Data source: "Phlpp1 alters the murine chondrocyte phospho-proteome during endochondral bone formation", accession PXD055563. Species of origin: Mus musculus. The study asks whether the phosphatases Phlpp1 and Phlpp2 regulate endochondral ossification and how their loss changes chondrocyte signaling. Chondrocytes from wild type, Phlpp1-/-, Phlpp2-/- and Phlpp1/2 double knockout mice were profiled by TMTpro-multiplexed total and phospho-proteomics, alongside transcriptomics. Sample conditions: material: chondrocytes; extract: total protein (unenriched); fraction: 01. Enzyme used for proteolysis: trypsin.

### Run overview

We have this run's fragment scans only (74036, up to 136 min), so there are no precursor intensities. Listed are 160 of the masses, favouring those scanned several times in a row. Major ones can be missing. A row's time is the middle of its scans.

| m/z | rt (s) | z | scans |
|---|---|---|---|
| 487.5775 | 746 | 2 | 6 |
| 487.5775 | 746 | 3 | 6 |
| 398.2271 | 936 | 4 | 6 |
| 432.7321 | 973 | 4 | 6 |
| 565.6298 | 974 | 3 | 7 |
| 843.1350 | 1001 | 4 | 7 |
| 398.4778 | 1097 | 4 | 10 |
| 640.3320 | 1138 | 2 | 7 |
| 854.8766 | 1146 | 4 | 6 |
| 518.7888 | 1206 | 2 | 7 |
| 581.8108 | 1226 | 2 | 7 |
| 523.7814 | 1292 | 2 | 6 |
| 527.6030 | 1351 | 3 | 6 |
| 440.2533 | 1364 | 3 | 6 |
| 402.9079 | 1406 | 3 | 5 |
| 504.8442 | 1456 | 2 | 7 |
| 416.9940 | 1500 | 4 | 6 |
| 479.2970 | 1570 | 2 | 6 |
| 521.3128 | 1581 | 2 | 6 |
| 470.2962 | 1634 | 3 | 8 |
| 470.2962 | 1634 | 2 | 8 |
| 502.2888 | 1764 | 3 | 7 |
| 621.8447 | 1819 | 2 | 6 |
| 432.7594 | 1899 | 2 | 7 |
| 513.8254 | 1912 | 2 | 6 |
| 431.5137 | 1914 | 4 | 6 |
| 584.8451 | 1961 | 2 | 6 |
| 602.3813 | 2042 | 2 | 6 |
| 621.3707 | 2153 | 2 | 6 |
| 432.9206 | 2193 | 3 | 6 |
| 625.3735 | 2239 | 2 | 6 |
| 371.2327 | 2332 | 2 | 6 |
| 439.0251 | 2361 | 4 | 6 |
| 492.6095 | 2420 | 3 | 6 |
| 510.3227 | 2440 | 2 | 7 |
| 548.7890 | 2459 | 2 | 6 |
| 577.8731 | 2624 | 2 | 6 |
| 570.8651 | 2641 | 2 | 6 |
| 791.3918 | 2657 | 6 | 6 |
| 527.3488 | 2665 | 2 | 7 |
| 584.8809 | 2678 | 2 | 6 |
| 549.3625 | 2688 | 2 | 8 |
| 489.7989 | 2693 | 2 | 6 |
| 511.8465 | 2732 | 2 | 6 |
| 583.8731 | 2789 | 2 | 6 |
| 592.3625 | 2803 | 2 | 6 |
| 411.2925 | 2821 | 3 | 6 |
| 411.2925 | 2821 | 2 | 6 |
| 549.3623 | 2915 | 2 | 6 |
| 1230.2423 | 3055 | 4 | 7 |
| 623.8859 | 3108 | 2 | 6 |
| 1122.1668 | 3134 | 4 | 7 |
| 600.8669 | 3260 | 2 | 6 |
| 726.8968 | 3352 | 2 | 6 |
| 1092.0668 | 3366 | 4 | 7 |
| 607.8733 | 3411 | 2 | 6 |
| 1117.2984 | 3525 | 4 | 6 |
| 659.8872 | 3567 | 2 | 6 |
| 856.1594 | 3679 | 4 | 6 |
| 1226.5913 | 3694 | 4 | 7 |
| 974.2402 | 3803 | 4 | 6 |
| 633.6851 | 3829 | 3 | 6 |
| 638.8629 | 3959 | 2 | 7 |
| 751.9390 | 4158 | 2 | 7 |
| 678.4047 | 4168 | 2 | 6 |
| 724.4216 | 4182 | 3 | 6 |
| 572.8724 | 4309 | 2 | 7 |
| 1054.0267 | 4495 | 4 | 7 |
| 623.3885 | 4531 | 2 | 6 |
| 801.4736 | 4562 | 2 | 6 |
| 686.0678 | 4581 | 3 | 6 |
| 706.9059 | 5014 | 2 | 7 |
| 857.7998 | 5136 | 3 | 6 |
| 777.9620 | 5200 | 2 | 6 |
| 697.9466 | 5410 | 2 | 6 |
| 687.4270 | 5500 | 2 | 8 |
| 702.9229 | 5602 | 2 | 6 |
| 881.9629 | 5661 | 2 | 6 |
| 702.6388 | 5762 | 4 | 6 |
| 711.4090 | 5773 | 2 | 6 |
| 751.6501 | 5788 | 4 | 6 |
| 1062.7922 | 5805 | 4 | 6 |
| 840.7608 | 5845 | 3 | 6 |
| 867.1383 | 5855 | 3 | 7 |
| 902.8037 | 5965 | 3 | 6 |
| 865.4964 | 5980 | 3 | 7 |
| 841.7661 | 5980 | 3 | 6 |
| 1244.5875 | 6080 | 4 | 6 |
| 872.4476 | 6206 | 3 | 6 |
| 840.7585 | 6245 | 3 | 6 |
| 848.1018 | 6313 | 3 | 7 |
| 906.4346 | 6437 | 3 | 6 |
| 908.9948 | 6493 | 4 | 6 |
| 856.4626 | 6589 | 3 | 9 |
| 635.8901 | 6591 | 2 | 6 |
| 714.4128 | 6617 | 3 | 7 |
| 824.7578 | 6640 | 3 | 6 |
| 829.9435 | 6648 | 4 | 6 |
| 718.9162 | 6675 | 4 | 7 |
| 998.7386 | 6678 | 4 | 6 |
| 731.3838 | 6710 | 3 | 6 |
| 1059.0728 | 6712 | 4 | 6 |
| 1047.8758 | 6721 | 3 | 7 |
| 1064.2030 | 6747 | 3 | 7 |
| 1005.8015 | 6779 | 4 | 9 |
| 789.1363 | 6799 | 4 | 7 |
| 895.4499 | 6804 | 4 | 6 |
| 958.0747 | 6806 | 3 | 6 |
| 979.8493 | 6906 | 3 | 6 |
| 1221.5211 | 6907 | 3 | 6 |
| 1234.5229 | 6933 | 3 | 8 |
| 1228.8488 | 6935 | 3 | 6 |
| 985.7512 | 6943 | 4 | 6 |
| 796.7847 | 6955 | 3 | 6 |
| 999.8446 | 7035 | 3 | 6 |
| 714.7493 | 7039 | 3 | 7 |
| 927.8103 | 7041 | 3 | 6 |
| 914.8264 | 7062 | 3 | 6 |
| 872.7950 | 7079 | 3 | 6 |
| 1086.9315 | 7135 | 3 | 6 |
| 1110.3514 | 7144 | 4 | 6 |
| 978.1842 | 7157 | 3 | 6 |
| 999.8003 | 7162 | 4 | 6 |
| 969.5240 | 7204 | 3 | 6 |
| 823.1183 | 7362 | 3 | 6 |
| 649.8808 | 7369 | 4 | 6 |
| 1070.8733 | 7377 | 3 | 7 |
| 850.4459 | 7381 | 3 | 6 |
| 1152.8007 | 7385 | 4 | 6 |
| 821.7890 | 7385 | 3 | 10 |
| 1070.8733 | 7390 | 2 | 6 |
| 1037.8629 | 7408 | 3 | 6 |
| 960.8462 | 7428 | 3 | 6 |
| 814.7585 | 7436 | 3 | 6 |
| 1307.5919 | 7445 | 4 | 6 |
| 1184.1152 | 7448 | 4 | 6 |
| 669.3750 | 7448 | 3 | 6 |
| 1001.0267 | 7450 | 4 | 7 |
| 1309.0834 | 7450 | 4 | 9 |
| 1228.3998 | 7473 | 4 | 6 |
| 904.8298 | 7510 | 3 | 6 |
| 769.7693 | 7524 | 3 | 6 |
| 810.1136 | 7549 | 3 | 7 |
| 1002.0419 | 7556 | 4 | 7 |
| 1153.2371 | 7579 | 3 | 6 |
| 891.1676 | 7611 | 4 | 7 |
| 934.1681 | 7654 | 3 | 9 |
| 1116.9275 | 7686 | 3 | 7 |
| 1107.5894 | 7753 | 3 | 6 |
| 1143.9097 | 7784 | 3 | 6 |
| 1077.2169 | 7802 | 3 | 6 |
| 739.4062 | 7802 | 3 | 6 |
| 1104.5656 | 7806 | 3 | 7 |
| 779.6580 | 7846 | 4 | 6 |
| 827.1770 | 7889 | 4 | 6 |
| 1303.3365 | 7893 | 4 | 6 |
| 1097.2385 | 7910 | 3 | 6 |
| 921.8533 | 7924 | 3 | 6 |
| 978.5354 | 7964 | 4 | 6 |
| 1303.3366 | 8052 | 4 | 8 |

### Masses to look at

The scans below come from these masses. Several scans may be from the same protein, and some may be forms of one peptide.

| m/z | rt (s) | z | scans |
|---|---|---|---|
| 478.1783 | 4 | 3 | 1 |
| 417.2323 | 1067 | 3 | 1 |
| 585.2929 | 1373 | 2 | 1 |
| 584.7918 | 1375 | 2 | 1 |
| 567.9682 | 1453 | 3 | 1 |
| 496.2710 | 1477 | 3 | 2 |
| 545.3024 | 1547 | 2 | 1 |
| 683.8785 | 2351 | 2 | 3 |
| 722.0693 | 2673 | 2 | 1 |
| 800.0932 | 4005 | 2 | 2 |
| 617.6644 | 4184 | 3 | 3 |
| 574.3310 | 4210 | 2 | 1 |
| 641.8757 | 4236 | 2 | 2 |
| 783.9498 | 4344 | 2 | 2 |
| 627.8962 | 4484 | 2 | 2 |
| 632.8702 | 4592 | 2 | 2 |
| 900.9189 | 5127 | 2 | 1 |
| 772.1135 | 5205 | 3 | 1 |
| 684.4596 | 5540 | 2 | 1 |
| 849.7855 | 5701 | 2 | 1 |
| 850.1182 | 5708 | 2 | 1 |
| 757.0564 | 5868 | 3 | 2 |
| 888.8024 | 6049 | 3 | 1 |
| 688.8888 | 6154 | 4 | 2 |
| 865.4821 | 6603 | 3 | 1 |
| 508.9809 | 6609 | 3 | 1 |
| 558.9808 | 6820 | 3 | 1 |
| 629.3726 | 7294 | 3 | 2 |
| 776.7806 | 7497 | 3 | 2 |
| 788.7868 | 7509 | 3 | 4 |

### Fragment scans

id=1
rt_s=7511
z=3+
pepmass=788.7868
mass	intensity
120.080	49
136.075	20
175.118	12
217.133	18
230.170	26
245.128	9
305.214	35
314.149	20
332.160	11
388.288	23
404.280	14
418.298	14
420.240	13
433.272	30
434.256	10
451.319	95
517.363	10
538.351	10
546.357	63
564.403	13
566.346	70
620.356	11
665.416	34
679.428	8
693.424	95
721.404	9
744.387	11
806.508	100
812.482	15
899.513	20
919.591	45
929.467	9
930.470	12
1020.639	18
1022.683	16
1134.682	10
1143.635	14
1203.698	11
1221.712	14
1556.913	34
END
Potential peptides:
  [TMTpro]-QLFLITNSPFSFVDK[TMTpro] | almost certain
Peak identities:
* 120.080 = immonium F
* 217.133 = internal PF-CO
* 245.128 = internal PF
* 305.214 = tag ion
* 314.149 = internal SPF-H2O
* 332.160 = internal SPF
* 433.272 = b1
* 451.319 = y1
* 546.357 = b2
* 566.346 = y2
* 665.416 = y3
* 693.424 = b3
* 806.508 = b4
* 812.482 = y4
* 899.513 = y5
* 919.591 = b5
* 1020.639 = b6
* 1134.682 = b7
* 1143.635 = y7
* 1203.698 = b8-H2O
* 1221.712 = b8

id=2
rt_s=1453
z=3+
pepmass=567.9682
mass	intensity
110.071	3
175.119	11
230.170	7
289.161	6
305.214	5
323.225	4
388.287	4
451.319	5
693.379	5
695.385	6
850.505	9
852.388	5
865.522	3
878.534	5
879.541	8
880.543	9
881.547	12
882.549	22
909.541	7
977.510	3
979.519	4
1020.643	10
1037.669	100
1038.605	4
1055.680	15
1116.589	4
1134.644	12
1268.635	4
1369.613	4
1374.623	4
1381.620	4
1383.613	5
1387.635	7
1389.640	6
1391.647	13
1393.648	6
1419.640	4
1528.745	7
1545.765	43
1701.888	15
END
Potential peptides:
  [TMTpro]-ESSEN[Deamidated]K[TMTpro]ENR | more likely than not
Peak identities:
* 175.119 = y1
* 289.161 = y2
* 305.214 = tag ion
* 850.505 = y4
* 852.388 = b5
* 1268.635 = y8
* 1701.888 = prec

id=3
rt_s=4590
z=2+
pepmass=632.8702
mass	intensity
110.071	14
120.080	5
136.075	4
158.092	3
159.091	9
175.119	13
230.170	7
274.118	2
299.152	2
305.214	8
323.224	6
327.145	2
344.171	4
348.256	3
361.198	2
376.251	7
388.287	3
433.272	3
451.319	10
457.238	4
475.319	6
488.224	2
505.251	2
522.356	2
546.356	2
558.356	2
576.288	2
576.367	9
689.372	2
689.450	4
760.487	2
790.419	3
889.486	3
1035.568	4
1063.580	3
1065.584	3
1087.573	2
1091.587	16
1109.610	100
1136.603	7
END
Potential peptides:
  [TMTpro]-AVTLAGSWR | almost certain
Peak identities:
* 158.092 = y1-NH3
* 159.091 = immonium W
* 175.119 = y1
* 305.214 = tag ion
* 344.171 = y2-NH3
* 348.256 = a1
* 361.198 = y2
* 376.251 = b1
* 475.319 = b2
* 488.224 = y4-NH3
* 505.251 = y4
* 558.356 = b3-H2O
* 576.288 = y5
* 576.367 = b3
* 689.372 = y6
* 689.450 = b4
* 760.487 = b5
* 790.419 = y7
* 889.486 = y8

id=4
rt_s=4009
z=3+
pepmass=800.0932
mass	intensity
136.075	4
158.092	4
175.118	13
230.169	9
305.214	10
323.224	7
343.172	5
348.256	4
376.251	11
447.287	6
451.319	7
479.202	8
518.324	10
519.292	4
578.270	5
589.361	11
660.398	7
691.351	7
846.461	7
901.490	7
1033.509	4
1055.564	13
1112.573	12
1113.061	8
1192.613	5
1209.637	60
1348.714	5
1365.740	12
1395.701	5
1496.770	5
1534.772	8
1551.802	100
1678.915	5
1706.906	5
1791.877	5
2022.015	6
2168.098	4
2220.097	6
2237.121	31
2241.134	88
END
Potential peptides:
  [TMTpro]-AAAAAADGERPGPGPLLVGC[Carbamidomethyl]SR isolated at M+1 | highly likely
Peak identities:
* 158.092 = y1-NH3
* 175.118 = y1
* 305.214 = tag ion
* 343.172 = internal GER
* 348.256 = a1
* 376.251 = b1
* 447.287 = b2
* 479.202 = y4
* 518.324 = b3
* 519.292 = internal PGPGPL
* 578.270 = y5
* 589.361 = b4
* 660.398 = b5
* 691.351 = y6
* 846.461 = b7
* 901.490 = y8
* 1055.564 = y10
* 1192.613 = y12-NH3
* 1209.637 = y12
* 1348.714 = y13-NH3
* 1365.740 = y13
* 1496.770 = b14
* 1534.772 = y15-NH3
* 1551.802 = y15
* 1678.915 = a16
* 1706.906 = b16
* 1791.877 = y18-NH3
* 2022.015 = y21

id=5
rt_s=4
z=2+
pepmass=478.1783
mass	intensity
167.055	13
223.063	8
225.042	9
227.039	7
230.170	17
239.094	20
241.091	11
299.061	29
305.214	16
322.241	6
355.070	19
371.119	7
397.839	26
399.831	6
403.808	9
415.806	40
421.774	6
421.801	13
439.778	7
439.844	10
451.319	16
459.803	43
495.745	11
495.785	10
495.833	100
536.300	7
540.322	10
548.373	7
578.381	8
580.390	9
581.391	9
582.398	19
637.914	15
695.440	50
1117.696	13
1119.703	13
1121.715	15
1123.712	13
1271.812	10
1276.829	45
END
Potential peptides: none found

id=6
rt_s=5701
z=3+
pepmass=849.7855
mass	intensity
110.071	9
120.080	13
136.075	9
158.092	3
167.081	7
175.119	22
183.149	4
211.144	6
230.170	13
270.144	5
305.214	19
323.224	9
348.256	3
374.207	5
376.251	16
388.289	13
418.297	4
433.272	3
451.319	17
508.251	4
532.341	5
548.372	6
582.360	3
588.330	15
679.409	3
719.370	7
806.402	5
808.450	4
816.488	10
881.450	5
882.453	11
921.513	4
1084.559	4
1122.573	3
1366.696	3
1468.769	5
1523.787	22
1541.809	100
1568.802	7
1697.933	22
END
Potential peptides:
  [TMTpro]-QVFEEANYEVIPNQMK[TMTpro] | almost certain
Peak identities:
* 120.080 = immonium F
* 136.075 = immonium Y
* 305.214 = tag ion
* 433.272 = b1
* 451.319 = y1
* 532.341 = b2
* 582.360 = y2
* 679.409 = b3
* 808.450 = b4
* 921.513 = y5
* 1122.573 = b7

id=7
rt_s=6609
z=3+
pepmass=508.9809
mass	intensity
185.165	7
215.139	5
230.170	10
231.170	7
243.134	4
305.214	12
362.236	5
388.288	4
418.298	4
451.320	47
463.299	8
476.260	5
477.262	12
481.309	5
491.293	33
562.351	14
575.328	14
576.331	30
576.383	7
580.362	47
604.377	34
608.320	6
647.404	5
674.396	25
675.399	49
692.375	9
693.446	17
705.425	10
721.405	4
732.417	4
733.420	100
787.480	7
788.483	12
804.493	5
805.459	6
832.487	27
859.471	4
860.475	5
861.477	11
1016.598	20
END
Potential peptides:
  [TMTpro]-WLEVLEK[TMTpro] | almost certain
Peak identities:
* 215.139 = internal LE-CO
* 243.134 = internal LE
* 305.214 = tag ion
* 451.320 = y1
* 463.299 = a1
* 491.293 = b1
* 562.351 = y2-H2O
* 576.383 = a2
* 580.362 = y2
* 604.377 = b2
* 693.446 = y3
* 705.425 = a3
* 733.420 = b3
* 804.493 = a4
* 832.487 = b4

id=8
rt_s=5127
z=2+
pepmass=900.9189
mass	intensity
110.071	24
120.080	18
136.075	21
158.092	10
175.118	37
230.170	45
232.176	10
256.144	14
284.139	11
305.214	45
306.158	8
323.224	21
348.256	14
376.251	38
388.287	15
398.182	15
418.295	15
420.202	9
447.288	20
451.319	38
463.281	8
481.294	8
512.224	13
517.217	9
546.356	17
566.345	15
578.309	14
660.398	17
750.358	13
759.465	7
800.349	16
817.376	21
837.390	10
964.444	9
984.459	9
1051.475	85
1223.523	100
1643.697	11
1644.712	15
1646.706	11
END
Potential peptides:
  [TMTpro]-ASN[Deamidated]GDSFPWNNMR | almost certain
Peak identities:
* 120.080 = immonium F
* 158.092 = y1-NH3
* 175.118 = y1
* 256.144 = internal PW-CO
* 284.139 = internal PW
* 305.214 = tag ion
* 306.158 = y2
* 348.256 = a1
* 376.251 = b1
* 398.182 = internal PWN
* 420.202 = y3
* 463.281 = b2
* 512.224 = internal PWNN
* 517.217 = y4-NH3
* 578.309 = b3
* 750.358 = b5
* 800.349 = y6-NH3
* 817.376 = y6
* 837.390 = b6
* 964.444 = y7
* 984.459 = b7
* 1051.475 = y8
* 1223.523 = y10

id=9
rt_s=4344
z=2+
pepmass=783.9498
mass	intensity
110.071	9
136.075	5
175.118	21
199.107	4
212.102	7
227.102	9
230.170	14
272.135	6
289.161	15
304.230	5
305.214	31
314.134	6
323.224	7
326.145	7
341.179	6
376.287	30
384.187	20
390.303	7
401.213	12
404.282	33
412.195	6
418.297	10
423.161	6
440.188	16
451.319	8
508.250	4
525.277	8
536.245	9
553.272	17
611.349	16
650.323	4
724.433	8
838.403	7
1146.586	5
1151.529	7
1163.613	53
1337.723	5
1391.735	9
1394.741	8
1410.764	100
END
Potential peptides:
  [TMTpro]-VPNNNLPIPER | almost certain
Peak identities:
* 175.118 = y1
* 305.214 = tag ion
* 326.145 = internal PNN
* 376.287 = a1
* 384.187 = y3-NH3
* 401.213 = y3
* 404.282 = b1
* 440.188 = internal PNNN
* 553.272 = internal PNNNL
* 611.349 = y5
* 650.323 = internal PNNNLP
* 724.433 = y6
* 1146.586 = y10-NH3
* 1163.613 = y10

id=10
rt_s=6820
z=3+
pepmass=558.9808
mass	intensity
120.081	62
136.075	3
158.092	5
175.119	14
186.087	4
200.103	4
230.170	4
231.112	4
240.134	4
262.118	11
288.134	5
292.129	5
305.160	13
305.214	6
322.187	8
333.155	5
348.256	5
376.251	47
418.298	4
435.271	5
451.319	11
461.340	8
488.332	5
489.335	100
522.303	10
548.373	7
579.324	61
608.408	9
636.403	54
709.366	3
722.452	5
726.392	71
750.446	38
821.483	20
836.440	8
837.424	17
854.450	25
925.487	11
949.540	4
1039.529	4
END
Potential peptides:
  [TMTpro]-ALFNAQFGSIFR | almost certain
Peak identities:
* 120.081 = immonium F
* 158.092 = y1-NH3
* 175.119 = y1
* 186.087 = internal NA
* 200.103 = internal AQ
* 262.118 = internal FN
* 292.129 = internal FGS
* 305.160 = y2-NH3
* 305.214 = tag ion
* 322.187 = y2
* 333.155 = internal FNA
* 348.256 = a1
* 376.251 = b1
* 435.271 = y3
* 461.340 = a2
* 489.335 = b2
* 522.303 = y4
* 579.324 = y5
* 608.408 = a3
* 636.403 = b3
* 709.366 = y6-NH3
* 722.452 = a4
* 726.392 = y6
* 750.446 = b4
* 821.483 = b5
* 836.440 = y7-H2O
* 837.424 = y7-NH3
* 854.450 = y7
* 925.487 = y8
* 949.540 = b6
* 1039.529 = y9

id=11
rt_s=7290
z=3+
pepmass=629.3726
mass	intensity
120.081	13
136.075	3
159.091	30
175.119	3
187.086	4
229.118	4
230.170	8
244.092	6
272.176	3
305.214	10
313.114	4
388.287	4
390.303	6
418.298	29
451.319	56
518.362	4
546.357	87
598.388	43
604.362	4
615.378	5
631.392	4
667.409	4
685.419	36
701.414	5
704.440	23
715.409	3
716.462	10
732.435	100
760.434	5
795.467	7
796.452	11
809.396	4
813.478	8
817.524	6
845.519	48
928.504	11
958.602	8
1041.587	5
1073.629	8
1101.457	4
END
Potential peptides:
  [TMTpro]-LQWLLDQSFK[TMTpro] | almost certain
Peak identities:
* 120.081 = immonium F
* 159.091 = immonium W
* 229.118 = internal LD
* 244.092 = internal DQ
* 305.214 = tag ion
* 390.303 = a1
* 418.298 = b1
* 451.319 = y1
* 518.362 = a2
* 546.357 = b2
* 598.388 = y2
* 667.409 = y3-H2O
* 685.419 = y3
* 704.440 = a3
* 715.409 = b3-NH3
* 732.435 = b3
* 795.467 = y4-H2O
* 796.452 = y4-NH3
* 813.478 = y4
* 817.524 = a4
* 845.519 = b4
* 928.504 = y5
* 958.602 = b5
* 1041.587 = y6
* 1073.629 = b6

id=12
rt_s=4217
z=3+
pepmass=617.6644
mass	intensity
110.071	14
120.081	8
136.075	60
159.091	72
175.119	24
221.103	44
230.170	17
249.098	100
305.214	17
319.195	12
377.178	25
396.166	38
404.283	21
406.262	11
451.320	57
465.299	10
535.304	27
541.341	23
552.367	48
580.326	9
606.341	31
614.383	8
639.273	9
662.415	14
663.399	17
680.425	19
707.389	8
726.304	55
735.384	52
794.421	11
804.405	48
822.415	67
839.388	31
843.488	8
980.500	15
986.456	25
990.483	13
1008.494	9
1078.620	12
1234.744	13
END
Potential peptides:
  [TMTpro]-TEAESWYQTK[TMTpro] | almost certain
Peak identities:
* 136.075 = immonium Y
* 159.091 = immonium W
* 305.214 = tag ion
* 406.262 = b1
* 451.320 = y1
* 535.304 = b2
* 552.367 = y2
* 606.341 = b3
* 662.415 = y3-H2O
* 663.399 = y3-NH3
* 680.425 = y3
* 707.389 = a4
* 735.384 = b4
* 794.421 = a5
* 804.405 = b5-H2O
* 822.415 = b5
* 843.488 = y4
* 980.500 = a6
* 990.483 = b6-H2O
* 1008.494 = b6

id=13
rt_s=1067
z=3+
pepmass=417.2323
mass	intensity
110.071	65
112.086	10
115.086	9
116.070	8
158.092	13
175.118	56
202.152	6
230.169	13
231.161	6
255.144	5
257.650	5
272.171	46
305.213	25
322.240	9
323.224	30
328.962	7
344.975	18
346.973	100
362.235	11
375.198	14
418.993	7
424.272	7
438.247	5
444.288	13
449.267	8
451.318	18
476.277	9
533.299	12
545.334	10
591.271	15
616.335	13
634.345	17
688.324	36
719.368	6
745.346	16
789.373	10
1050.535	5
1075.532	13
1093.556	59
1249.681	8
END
Potential peptides:
  [TMTpro]-RTPSEAER | almost certain
Peak identities:
* 112.086 = immonium R-NH3
* 158.092 = y1-NH3
* 175.118 = y1
* 231.161 = b1²⁺
* 305.213 = tag ion
* 375.198 = y3
* 438.247 = b5²⁺
* 545.334 = b2-NH3
* 591.271 = y5
* 688.324 = y6
* 789.373 = y7
* 1249.681 = prec

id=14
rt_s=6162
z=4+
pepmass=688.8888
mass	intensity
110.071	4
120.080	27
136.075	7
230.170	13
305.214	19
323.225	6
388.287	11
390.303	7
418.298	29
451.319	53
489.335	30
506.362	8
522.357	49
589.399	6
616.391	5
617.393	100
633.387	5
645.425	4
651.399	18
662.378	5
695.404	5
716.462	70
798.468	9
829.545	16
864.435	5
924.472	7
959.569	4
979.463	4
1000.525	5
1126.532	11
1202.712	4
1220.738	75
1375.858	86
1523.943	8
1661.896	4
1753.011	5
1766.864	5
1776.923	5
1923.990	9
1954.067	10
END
Potential peptides:
  [TMTpro]-LAQVIFDK[TMTpro]NDSDFEAK[TMTpro] | almost certain
Peak identities:
* 120.080 = immonium F
* 305.214 = tag ion
* 390.303 = a1
* 418.298 = b1
* 451.319 = y1
* 489.335 = b2
* 522.357 = y2
* 589.399 = a3
* 617.393 = b3
* 633.387 = y3-H2O
* 651.399 = y3
* 662.378 = internal DK[TMTpro]N
* 695.404 = internal FDK[TMTpro]
* 716.462 = b4
* 798.468 = y4
* 829.545 = b5
* 1000.525 = y6
* 1523.943 = b8
* 1661.896 = y9
* 1753.011 = b10
* 1776.923 = y10
* 1923.990 = y11

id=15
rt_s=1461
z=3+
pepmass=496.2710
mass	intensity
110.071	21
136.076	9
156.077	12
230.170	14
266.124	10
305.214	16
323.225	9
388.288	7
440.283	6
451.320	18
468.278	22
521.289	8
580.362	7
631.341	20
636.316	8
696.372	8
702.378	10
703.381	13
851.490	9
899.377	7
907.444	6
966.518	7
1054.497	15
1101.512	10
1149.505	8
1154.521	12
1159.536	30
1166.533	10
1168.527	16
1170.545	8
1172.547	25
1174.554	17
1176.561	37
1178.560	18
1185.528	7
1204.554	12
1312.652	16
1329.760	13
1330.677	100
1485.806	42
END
Potential peptides:
  [TMTpro]-SEDRDEK[TMTpro] | highly likely
Peak identities:
* 305.214 = tag ion
* 451.320 = y1
* 521.289 = b2
* 580.362 = y2
* 636.316 = b3
* 851.490 = y4
* 907.444 = b5
* 966.518 = y5

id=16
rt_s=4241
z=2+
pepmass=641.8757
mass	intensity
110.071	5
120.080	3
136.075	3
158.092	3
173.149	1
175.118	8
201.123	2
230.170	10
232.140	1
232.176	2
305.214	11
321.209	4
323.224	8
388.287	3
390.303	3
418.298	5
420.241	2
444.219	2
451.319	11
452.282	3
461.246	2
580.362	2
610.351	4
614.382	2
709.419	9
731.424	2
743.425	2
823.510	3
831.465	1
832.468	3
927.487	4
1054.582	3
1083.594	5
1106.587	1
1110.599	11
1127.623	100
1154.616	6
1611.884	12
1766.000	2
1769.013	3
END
Potential peptides:
  [TMTpro]-FTGVITQGR | highly likely
Peak identities:
* 120.080 = immonium F
* 158.092 = y1-NH3
* 175.118 = y1
* 232.140 = y2
* 305.214 = tag ion
* 444.219 = y4-NH3
* 452.282 = b1
* 461.246 = y4
* 610.351 = b3
* 709.419 = b4
* 831.465 = y8

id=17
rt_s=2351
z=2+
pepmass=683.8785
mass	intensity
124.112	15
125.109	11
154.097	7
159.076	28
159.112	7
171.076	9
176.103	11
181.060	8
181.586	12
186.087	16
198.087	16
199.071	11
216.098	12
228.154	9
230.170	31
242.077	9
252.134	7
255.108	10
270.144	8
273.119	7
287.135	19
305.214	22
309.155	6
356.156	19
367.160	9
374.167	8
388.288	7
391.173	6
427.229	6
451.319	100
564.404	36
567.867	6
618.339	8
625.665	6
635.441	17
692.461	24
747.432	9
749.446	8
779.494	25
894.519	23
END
Potential peptides:
  TGQSVDSGAIK[TMTpro] | almost certain
Peak identities:
* 159.076 = b2
* 186.087 = internal GQ
* 198.087 = internal QS-H2O
* 216.098 = internal QS
* 255.108 = internal GQS-H2O
* 273.119 = internal GQS
* 287.135 = b3
* 305.214 = tag ion
* 356.156 = b4-H2O
* 374.167 = b4
* 451.319 = y1
* 564.404 = y2
* 635.441 = y3
* 692.461 = y4
* 779.494 = y5
* 894.519 = y6

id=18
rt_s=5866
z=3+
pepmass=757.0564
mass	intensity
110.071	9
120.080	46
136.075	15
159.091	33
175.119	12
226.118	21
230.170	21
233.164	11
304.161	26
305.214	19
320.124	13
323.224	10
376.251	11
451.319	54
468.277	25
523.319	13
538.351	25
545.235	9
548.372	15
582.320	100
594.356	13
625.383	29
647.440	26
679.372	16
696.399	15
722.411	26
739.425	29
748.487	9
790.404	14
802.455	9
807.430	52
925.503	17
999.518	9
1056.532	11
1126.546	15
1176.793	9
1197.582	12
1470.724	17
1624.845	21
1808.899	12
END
Potential peptides:
  [TMTpro]-YNPQFGDAFWNSSK[TMTpro] | almost certain
Peak identities:
* 120.080 = immonium F
* 136.075 = immonium Y
* 159.091 = immonium W
* 226.118 = internal PQ
* 305.214 = tag ion
* 320.124 = internal FGD
* 451.319 = y1
* 468.277 = b1
* 538.351 = y2
* 545.235 = internal PQFGD
* 582.320 = b2
* 625.383 = y3
* 679.372 = b3
* 739.425 = y4
* 790.404 = b4-NH3
* 807.430 = b4
* 925.503 = y5
* 1126.546 = b7
* 1197.582 = b8

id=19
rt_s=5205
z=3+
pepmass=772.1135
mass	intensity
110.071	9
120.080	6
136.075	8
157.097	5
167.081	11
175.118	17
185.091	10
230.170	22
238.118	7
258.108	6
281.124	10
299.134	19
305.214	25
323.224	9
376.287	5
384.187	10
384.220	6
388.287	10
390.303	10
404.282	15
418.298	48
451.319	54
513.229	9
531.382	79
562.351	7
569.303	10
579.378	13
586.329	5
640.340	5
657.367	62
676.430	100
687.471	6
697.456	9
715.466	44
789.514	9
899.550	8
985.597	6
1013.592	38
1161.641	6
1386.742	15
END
Potential peptides:
  [TMTpro]-LLPSPSNPSAQELPQK[TMTpro] | almost certain
Peak identities:
* 157.097 = internal PS-CO
* 167.081 = internal PS-H2O
* 185.091 = internal PS
* 258.108 = internal QE
* 281.124 = internal PSN-H2O
* 299.134 = internal PSN
* 305.214 = tag ion
* 384.187 = internal PSAQ
* 390.303 = a1
* 418.298 = b1
* 451.319 = y1
* 513.229 = internal PSAQE
* 531.382 = b2
* 562.351 = y2-NH3
* 579.378 = y2
* 676.430 = y3
* 687.471 = a4
* 697.456 = b4-H2O
* 715.466 = b4
* 789.514 = y4
* 899.550 = b6
* 985.597 = a7
* 1013.592 = b7

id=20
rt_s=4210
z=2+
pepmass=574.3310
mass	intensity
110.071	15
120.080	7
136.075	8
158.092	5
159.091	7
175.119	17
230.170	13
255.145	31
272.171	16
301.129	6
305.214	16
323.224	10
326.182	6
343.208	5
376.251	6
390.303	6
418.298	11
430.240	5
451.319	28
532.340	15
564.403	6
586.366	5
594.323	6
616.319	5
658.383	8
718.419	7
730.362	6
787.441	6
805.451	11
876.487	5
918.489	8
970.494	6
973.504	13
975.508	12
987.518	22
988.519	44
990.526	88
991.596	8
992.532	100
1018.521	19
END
Potential peptides:
  [TMTpro]-LNWSAPR | almost certain
Peak identities:
* 158.092 = y1-NH3
* 159.091 = immonium W
* 175.119 = y1
* 255.145 = y2-NH3
* 272.171 = y2
* 305.214 = tag ion
* 326.182 = y3-NH3
* 343.208 = y3
* 390.303 = a1
* 418.298 = b1
* 430.240 = y4
* 532.340 = b2
* 616.319 = y5
* 718.419 = b3
* 730.362 = y6
* 787.441 = b4-H2O
* 805.451 = b4
* 876.487 = b5

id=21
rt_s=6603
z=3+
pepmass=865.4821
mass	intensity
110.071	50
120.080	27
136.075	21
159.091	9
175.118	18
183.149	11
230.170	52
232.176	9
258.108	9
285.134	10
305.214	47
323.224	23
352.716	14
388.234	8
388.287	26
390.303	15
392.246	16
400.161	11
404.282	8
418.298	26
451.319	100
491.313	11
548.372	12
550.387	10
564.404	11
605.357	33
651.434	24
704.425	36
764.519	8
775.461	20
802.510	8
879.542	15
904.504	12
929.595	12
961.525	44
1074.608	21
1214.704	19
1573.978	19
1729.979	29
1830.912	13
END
Potential peptides:
  [TMTpro]-SVNVAEGLIEDHFDITVK[TMTpro] | almost certain
Peak identities:
* 110.071 = immonium H
* 120.080 = immonium F
* 258.108 = internal AEG
* 285.134 = internal HF
* 305.214 = tag ion
* 392.246 = b1
* 400.161 = internal DHF
* 451.319 = y1
* 491.313 = b2
* 550.387 = y2
* 605.357 = b3
* 651.434 = y3
* 704.425 = b4
* 764.519 = y4
* 775.461 = b5
* 879.542 = y5
* 904.504 = b6
* 961.525 = b7
* 1074.608 = b8
* 1830.912 = b14

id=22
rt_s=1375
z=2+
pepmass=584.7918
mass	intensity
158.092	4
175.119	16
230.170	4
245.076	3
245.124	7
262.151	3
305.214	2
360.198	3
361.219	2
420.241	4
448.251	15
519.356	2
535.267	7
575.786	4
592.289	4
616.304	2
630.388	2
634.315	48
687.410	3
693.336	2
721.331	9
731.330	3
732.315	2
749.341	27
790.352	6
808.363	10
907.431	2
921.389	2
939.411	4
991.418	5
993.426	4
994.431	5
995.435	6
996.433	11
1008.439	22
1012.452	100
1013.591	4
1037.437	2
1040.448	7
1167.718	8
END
Potential peptides:
  [TMTpro]-DDGESVSR | almost certain
Peak identities:
* 158.092 = y1-NH3
* 175.119 = y1
* 245.124 = y2-NH3
* 262.151 = y2
* 305.214 = tag ion
* 361.219 = y3
* 420.241 = b1
* 448.251 = y4
* 535.267 = b2
* 575.786 = prec-H2O²⁺
* 592.289 = b3
* 616.304 = y6-H2O
* 634.315 = y6
* 693.336 = a4
* 721.331 = b4
* 731.330 = y7-H2O
* 732.315 = y7-NH3
* 749.341 = y7
* 790.352 = b5-H2O
* 808.363 = b5
* 907.431 = b6

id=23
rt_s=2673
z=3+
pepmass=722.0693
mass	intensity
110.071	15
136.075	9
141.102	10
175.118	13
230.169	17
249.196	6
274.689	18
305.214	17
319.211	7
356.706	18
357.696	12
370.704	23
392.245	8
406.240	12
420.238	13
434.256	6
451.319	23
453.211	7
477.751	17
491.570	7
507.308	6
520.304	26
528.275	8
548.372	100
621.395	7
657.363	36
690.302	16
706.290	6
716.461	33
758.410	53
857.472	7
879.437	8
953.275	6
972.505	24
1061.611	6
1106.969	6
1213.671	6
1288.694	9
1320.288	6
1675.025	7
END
Potential peptides:
  [TMTpro]-SQHTVDTTSSVPAPK[TMTpro] isolated at M+1 | almost certain
Peak identities:
* 110.071 = immonium H
* 274.689 = y2²⁺
* 305.214 = tag ion
* 370.704 = b4-H2O²⁺
* 392.245 = b1
* 420.238 = b5-H2O²⁺
* 451.319 = y1
* 453.211 = internal HTVD
* 477.751 = b6-H2O²⁺
* 520.304 = b2
* 528.275 = b7-H2O²⁺
* 548.372 = y2
* 657.363 = b3
* 716.461 = y4
* 758.410 = b4
* 857.472 = b5
* 972.505 = b6
* 1288.694 = y10-H2O

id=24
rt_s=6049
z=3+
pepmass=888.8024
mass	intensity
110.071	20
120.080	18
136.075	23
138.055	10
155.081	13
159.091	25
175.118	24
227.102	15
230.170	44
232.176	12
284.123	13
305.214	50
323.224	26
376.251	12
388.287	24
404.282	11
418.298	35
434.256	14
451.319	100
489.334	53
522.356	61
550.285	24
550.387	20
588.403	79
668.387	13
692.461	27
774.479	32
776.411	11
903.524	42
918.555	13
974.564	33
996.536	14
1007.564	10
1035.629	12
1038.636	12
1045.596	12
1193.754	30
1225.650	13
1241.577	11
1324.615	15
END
Potential peptides:
  [TMTpro]-LAVWEAAQNGTDEGPEGLAK[TMTpro] | highly likely
Peak identities:
* 155.081 = internal GP
* 159.091 = immonium W
* 227.102 = internal PE
* 284.123 = internal EGP
* 305.214 = tag ion
* 418.298 = b1
* 451.319 = y1
* 489.334 = b2
* 522.356 = y2
* 588.403 = b3
* 692.461 = y4
* 774.479 = b4
* 903.524 = b5
* 918.555 = y6
* 974.564 = b6
* 1045.596 = b7

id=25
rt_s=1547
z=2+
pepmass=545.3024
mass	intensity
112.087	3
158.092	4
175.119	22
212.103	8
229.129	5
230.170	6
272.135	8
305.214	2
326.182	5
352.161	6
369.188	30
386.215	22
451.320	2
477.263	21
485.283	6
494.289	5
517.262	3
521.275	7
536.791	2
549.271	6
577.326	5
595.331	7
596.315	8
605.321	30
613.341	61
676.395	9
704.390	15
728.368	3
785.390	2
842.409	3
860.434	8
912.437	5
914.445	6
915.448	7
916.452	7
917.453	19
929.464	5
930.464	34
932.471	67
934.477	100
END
Potential peptides:
  [TMTpro]-GDQVPNR | almost certain
Peak identities:
* 112.087 = immonium R-NH3
* 158.092 = y1-NH3
* 175.119 = y1
* 212.103 = internal PN
* 272.135 = y2-NH3
* 305.214 = tag ion
* 369.188 = y3-NH3
* 386.215 = y3
* 477.263 = b2
* 485.283 = y4
* 536.791 = prec-NH3²⁺
* 577.326 = a3
* 596.315 = y5-NH3
* 605.321 = b3
* 613.341 = y5
* 676.395 = a4
* 704.390 = b4
* 728.368 = y6

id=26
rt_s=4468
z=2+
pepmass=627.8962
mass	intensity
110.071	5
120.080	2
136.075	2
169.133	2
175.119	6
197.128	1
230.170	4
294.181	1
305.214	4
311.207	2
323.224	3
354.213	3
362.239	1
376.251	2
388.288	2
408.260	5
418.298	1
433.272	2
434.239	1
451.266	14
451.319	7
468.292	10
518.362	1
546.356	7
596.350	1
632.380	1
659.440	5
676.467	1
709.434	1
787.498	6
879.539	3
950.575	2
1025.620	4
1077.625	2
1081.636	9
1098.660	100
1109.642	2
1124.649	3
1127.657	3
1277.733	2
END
Potential peptides:
  [TMTpro]-AGLLQPPVR | almost certain
Peak identities:
* 175.119 = y1
* 294.181 = internal PPV
* 305.214 = tag ion
* 354.213 = y3-NH3
* 376.251 = b1
* 433.272 = b2
* 451.266 = y4-NH3
* 468.292 = y4
* 518.362 = a3
* 546.356 = b3
* 596.350 = y5
* 659.440 = b4
* 709.434 = y6
* 787.498 = b5
* 879.539 = y8

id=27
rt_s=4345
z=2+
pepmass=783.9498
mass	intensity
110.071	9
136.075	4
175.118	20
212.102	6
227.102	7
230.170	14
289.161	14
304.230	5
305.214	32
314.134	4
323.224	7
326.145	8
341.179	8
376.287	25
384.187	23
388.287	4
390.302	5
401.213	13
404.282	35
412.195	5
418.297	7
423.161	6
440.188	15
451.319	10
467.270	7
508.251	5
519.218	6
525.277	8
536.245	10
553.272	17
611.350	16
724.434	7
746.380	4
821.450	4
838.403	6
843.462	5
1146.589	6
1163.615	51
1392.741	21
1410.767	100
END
The same precursor as scan 9 and at about the same time. The peaks in common include that scan's b1, y1, y3, y5, y6 and y10.
Potential peptides:
  [TMTpro]-VPNNNLPIPER | almost certain
Peak identities:
* 175.118 = y1
* 305.214 = tag ion
* 326.145 = internal PNN
* 376.287 = a1
* 384.187 = y3-NH3
* 401.213 = y3
* 404.282 = b1
* 440.188 = internal PNNN
* 525.277 = y9-NH3²⁺
* 553.272 = internal PNNNL
* 611.350 = y5
* 724.434 = y6
* 821.450 = y7-NH3
* 843.462 = b5
* 1146.589 = y10-NH3
* 1163.615 = y10

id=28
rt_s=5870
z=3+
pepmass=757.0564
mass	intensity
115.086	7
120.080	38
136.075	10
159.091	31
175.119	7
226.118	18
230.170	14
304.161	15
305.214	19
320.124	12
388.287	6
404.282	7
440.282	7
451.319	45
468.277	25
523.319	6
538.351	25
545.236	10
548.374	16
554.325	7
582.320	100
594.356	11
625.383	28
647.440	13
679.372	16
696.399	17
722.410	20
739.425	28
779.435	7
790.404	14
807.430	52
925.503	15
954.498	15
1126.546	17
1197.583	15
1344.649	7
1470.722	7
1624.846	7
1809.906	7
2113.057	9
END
Same precursor as scan 18 and at about the same time. Recurring here: that scan's b4, b7, b8, y1, y2, y3, y4 and y5.
Potential peptides:
  [TMTpro]-YNPQFGDAFWNSSK[TMTpro] | almost certain
Peak identities:
* 120.080 = immonium F
* 136.075 = immonium Y
* 159.091 = immonium W
* 226.118 = internal PQ
* 305.214 = tag ion
* 320.124 = internal FGD
* 440.282 = a1
* 451.319 = y1
* 468.277 = b1
* 538.351 = y2
* 545.236 = internal PQFGD
* 554.325 = a2
* 582.320 = b2
* 625.383 = y3
* 679.372 = b3
* 739.425 = y4
* 779.435 = a4
* 790.404 = b4-NH3
* 807.430 = b4
* 925.503 = y5
* 954.498 = b5
* 1126.546 = b7
* 1197.583 = b8
* 1344.649 = b9

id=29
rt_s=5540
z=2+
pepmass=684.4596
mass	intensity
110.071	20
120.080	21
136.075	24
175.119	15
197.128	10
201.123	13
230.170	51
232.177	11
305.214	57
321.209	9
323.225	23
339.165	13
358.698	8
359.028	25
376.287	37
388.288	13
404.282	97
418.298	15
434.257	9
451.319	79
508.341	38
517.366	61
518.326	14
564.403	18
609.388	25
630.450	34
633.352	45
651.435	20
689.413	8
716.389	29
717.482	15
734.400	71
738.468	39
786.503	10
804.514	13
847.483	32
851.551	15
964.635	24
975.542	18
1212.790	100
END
Potential peptides:
  [TMTpro]-VLISSLK[TMTpro] | highly likely
  [TMTpro]-VLLSSLK[TMTpro] | less likely
The sequence fits with Ile and with Leu.
Peak identities, taking the likeliest candidate:
* 305.214 = tag ion
* 376.287 = a1
* 404.282 = b1
* 451.319 = y1
* 517.366 = b2
* 564.403 = y2
* 630.450 = b3
* 651.435 = y3
* 717.482 = b4
* 738.468 = y4
* 786.503 = b5-H2O
* 804.514 = b5
* 851.551 = y5
* 964.635 = y6
Likely interfering peptide: [TMTpro]-VNDTIQIDLETGK[TMTpro], charge 3, m/z 685.39; its peaks: y2 508.341, b2 518.326, y3 609.388, b3 633.352, b4 734.400, b5 847.483, b6 975.542

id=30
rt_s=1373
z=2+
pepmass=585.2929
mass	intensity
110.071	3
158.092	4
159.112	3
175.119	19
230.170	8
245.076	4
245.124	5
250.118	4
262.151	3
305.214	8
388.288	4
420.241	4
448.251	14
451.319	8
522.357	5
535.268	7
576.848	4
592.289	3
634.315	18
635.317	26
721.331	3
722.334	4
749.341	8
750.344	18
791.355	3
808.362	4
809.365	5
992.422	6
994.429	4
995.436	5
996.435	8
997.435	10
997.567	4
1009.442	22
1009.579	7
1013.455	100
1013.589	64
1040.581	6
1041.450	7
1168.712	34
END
Potential peptides:
  [TMTpro]-DDGESVSR isolated at M+1 | almost certain
Peak identities:
* 158.092 = y1-NH3
* 175.119 = y1
* 245.124 = y2-NH3
* 262.151 = y2
* 305.214 = tag ion
* 420.241 = b1
* 448.251 = y4
* 535.268 = b2
* 592.289 = b3
* 634.315 = y6
* 635.317 = y6 iso1
* 721.331 = b4
* 722.334 = b4 iso1
* 749.341 = y7
* 750.344 = y7 iso1
* 808.362 = b5
* 809.365 = b5 iso1

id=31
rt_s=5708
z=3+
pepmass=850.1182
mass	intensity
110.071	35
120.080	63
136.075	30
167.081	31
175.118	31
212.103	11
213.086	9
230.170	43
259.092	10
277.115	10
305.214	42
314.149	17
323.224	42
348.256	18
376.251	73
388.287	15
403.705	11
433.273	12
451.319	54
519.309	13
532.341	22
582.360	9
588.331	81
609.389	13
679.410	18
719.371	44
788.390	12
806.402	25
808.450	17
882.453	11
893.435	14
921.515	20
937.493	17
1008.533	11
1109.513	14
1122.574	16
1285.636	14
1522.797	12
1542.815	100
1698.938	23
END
Potential peptides:
  [TMTpro]-QVFEEANYEVIPNQMK[TMTpro] isolated at M+1 | almost certain
Peak identities:
* 120.080 = immonium F
* 136.075 = immonium Y
* 305.214 = tag ion
* 433.273 = b1
* 451.319 = y1
* 532.341 = b2
* 582.360 = y2
* 679.410 = b3
* 808.450 = b4
* 921.515 = y5
* 937.493 = b5
* 1008.533 = b6
* 1122.574 = b7
* 1285.636 = b8
* 1522.797 = y10-NH3

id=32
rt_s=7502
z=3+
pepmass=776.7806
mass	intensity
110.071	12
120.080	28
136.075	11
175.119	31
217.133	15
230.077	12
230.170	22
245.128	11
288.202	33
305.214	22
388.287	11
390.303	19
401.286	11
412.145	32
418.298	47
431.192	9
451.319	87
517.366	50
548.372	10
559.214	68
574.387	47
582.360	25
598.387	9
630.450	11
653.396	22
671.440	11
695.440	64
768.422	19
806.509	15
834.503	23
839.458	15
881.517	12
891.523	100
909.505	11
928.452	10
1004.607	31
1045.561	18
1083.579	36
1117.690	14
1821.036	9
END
Potential peptides:
  [TMTpro]-IVGPYGILQPFADAMK[TMTpro] | almost certain
Peak identities:
* 120.080 = immonium F
* 136.075 = immonium Y
* 217.133 = internal PF-CO
* 245.128 = internal PF
* 305.214 = tag ion
* 390.303 = a1
* 418.298 = b1
* 431.192 = internal PFAD
* 451.319 = y1
* 517.366 = b2
* 574.387 = b3
* 582.360 = y2
* 653.396 = y3
* 671.440 = b4
* 768.422 = y4
* 806.509 = a5
* 834.503 = b5
* 839.458 = y5
* 891.523 = b6
* 1004.607 = b7
* 1083.579 = y7
* 1117.690 = b8

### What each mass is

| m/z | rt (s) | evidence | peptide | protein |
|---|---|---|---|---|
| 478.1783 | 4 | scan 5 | unassigned | - |
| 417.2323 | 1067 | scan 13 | [TMTpro]-RTPSEAER | Numbl |
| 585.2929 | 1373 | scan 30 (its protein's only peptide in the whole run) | [TMTpro]-DDGESVSR isolated at M+1 | Pop1 (rests on one peptide) |
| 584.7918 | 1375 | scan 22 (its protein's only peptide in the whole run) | [TMTpro]-DDGESVSR | Pop1 (rests on one peptide) |
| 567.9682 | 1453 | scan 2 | [TMTpro]-ESSEN[Deamidated]K[TMTpro]ENR (uncertain) | Ubap2, if the peptide is right |
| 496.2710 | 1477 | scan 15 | [TMTpro]-SEDRDEK[TMTpro] | Ccar1 |
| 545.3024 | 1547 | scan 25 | [TMTpro]-GDQVPNR | Ccar1 |
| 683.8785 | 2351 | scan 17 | TGQSVDSGAIK[TMTpro] | Gopc |
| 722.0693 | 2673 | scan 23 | [TMTpro]-SQHTVDTTSSVPAPK[TMTpro] isolated at M+1 | Ubap2 |
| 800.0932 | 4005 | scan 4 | [TMTpro]-AAAAAADGERPGPGPLLVGC[Carbamidomethyl]SR isolated at M+1 | Fxr2 |
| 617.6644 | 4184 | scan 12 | [TMTpro]-TEAESWYQTK[TMTpro] | Krt5 (or a close relative), a contaminant |
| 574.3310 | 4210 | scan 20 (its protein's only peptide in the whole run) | [TMTpro]-LNWSAPR | Cdc123 (rests on one peptide) |
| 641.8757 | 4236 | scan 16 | [TMTpro]-FTGVITQGR | Aebp1 (or a close relative) |
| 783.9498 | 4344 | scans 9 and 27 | [TMTpro]-VPNNNLPIPER | Aebp1 |
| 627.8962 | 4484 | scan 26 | [TMTpro]-AGLLQPPVR | Ccar1 |
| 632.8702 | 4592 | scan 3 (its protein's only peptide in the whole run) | [TMTpro]-AVTLAGSWR | Wdr6 (rests on one peptide) |
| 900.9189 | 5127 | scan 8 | [TMTpro]-ASN[Deamidated]GDSFPWNNMR | Erap1 |
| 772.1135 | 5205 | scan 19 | [TMTpro]-LLPSPSNPSAQELPQK[TMTpro] | Aebp1 |
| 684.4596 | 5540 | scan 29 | [TMTpro]-VLISSLK[TMTpro] | Cpsf7 (or a close relative) |
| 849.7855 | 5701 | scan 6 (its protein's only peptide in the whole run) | [TMTpro]-QVFEEANYEVIPNQMK[TMTpro] | Dync2h1 (rests on one peptide) |
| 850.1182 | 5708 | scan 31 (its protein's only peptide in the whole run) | [TMTpro]-QVFEEANYEVIPNQMK[TMTpro] isolated at M+1 | Dync2h1 (rests on one peptide) |
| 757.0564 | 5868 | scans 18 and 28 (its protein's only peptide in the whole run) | [TMTpro]-YNPQFGDAFWNSSK[TMTpro] | Gpat3 (rests on one peptide) |
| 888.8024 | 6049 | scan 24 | [TMTpro]-LAVWEAAQNGTDEGPEGLAK[TMTpro] | Ubap2 |
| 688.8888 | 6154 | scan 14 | [TMTpro]-LAQVIFDK[TMTpro]NDSDFEAK[TMTpro] | Ubap2 |
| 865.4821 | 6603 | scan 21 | [TMTpro]-SVNVAEGLIEDHFDITVK[TMTpro] | Erap1 |
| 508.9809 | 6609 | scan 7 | [TMTpro]-WLEVLEK[TMTpro] | Gopc |
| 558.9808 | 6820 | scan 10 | [TMTpro]-ALFNAQFGSIFR | Nt5dc2 |
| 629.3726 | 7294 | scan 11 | [TMTpro]-LQWLLDQSFK[TMTpro] | Erap1 |
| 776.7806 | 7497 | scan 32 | [TMTpro]-IVGPYGILQPFADAMK[TMTpro] | Mtnd1 |
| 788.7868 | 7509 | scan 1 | [TMTpro]-QLFLITNSPFSFVDK[TMTpro] | Nt5dc2 |

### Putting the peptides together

- Scans 1 and 10: 2 peptides of 5'-nucleotidase domain containing 2 (Nt5dc2, A0A2I3BR81). These scans cover residues 296-310 and 472-483 of its 553 residues.
- Scans 7 and 17: 2 peptides of Golgi-associated PDZ and coiled-coil motif-containing protein (Gopc, Q8BH60). These scans cover residues 34-40 and 138-148 of its 463 residues.
- Scans 8, 11 and 21: 3 peptides of Endoplasmic reticulum aminopeptidase 1 (Erap1, Q9EQH2). These scans cover residues 30-42, 213-230 and 803-812 of its 930 residues.
- Scans 9, 16, 19 and 27: 3 peptides of Adipocyte enhancer-binding protein 1 (Aebp1, Q640N1). These scans cover residues 179-194, 445-453 and 713-723 of its 1128 residues. 1 of the peptides could also come from a close relative.
- Scans 14, 23 and 24: 3 peptides of Ubiquitin-associated protein 2 (Ubap2, Q91VX2). These scans cover residues 41-56, 212-231 and 652-666 of its 1132 residues. Scan 2 may belong here too.
- Scans 15, 25 and 26: 3 peptides of Cell division cycle and apoptosis regulator protein 1 (Ccar1, Q8CH18). These scans cover residues 273-281, 305-311 and 1132-1138 of its 1146 residues.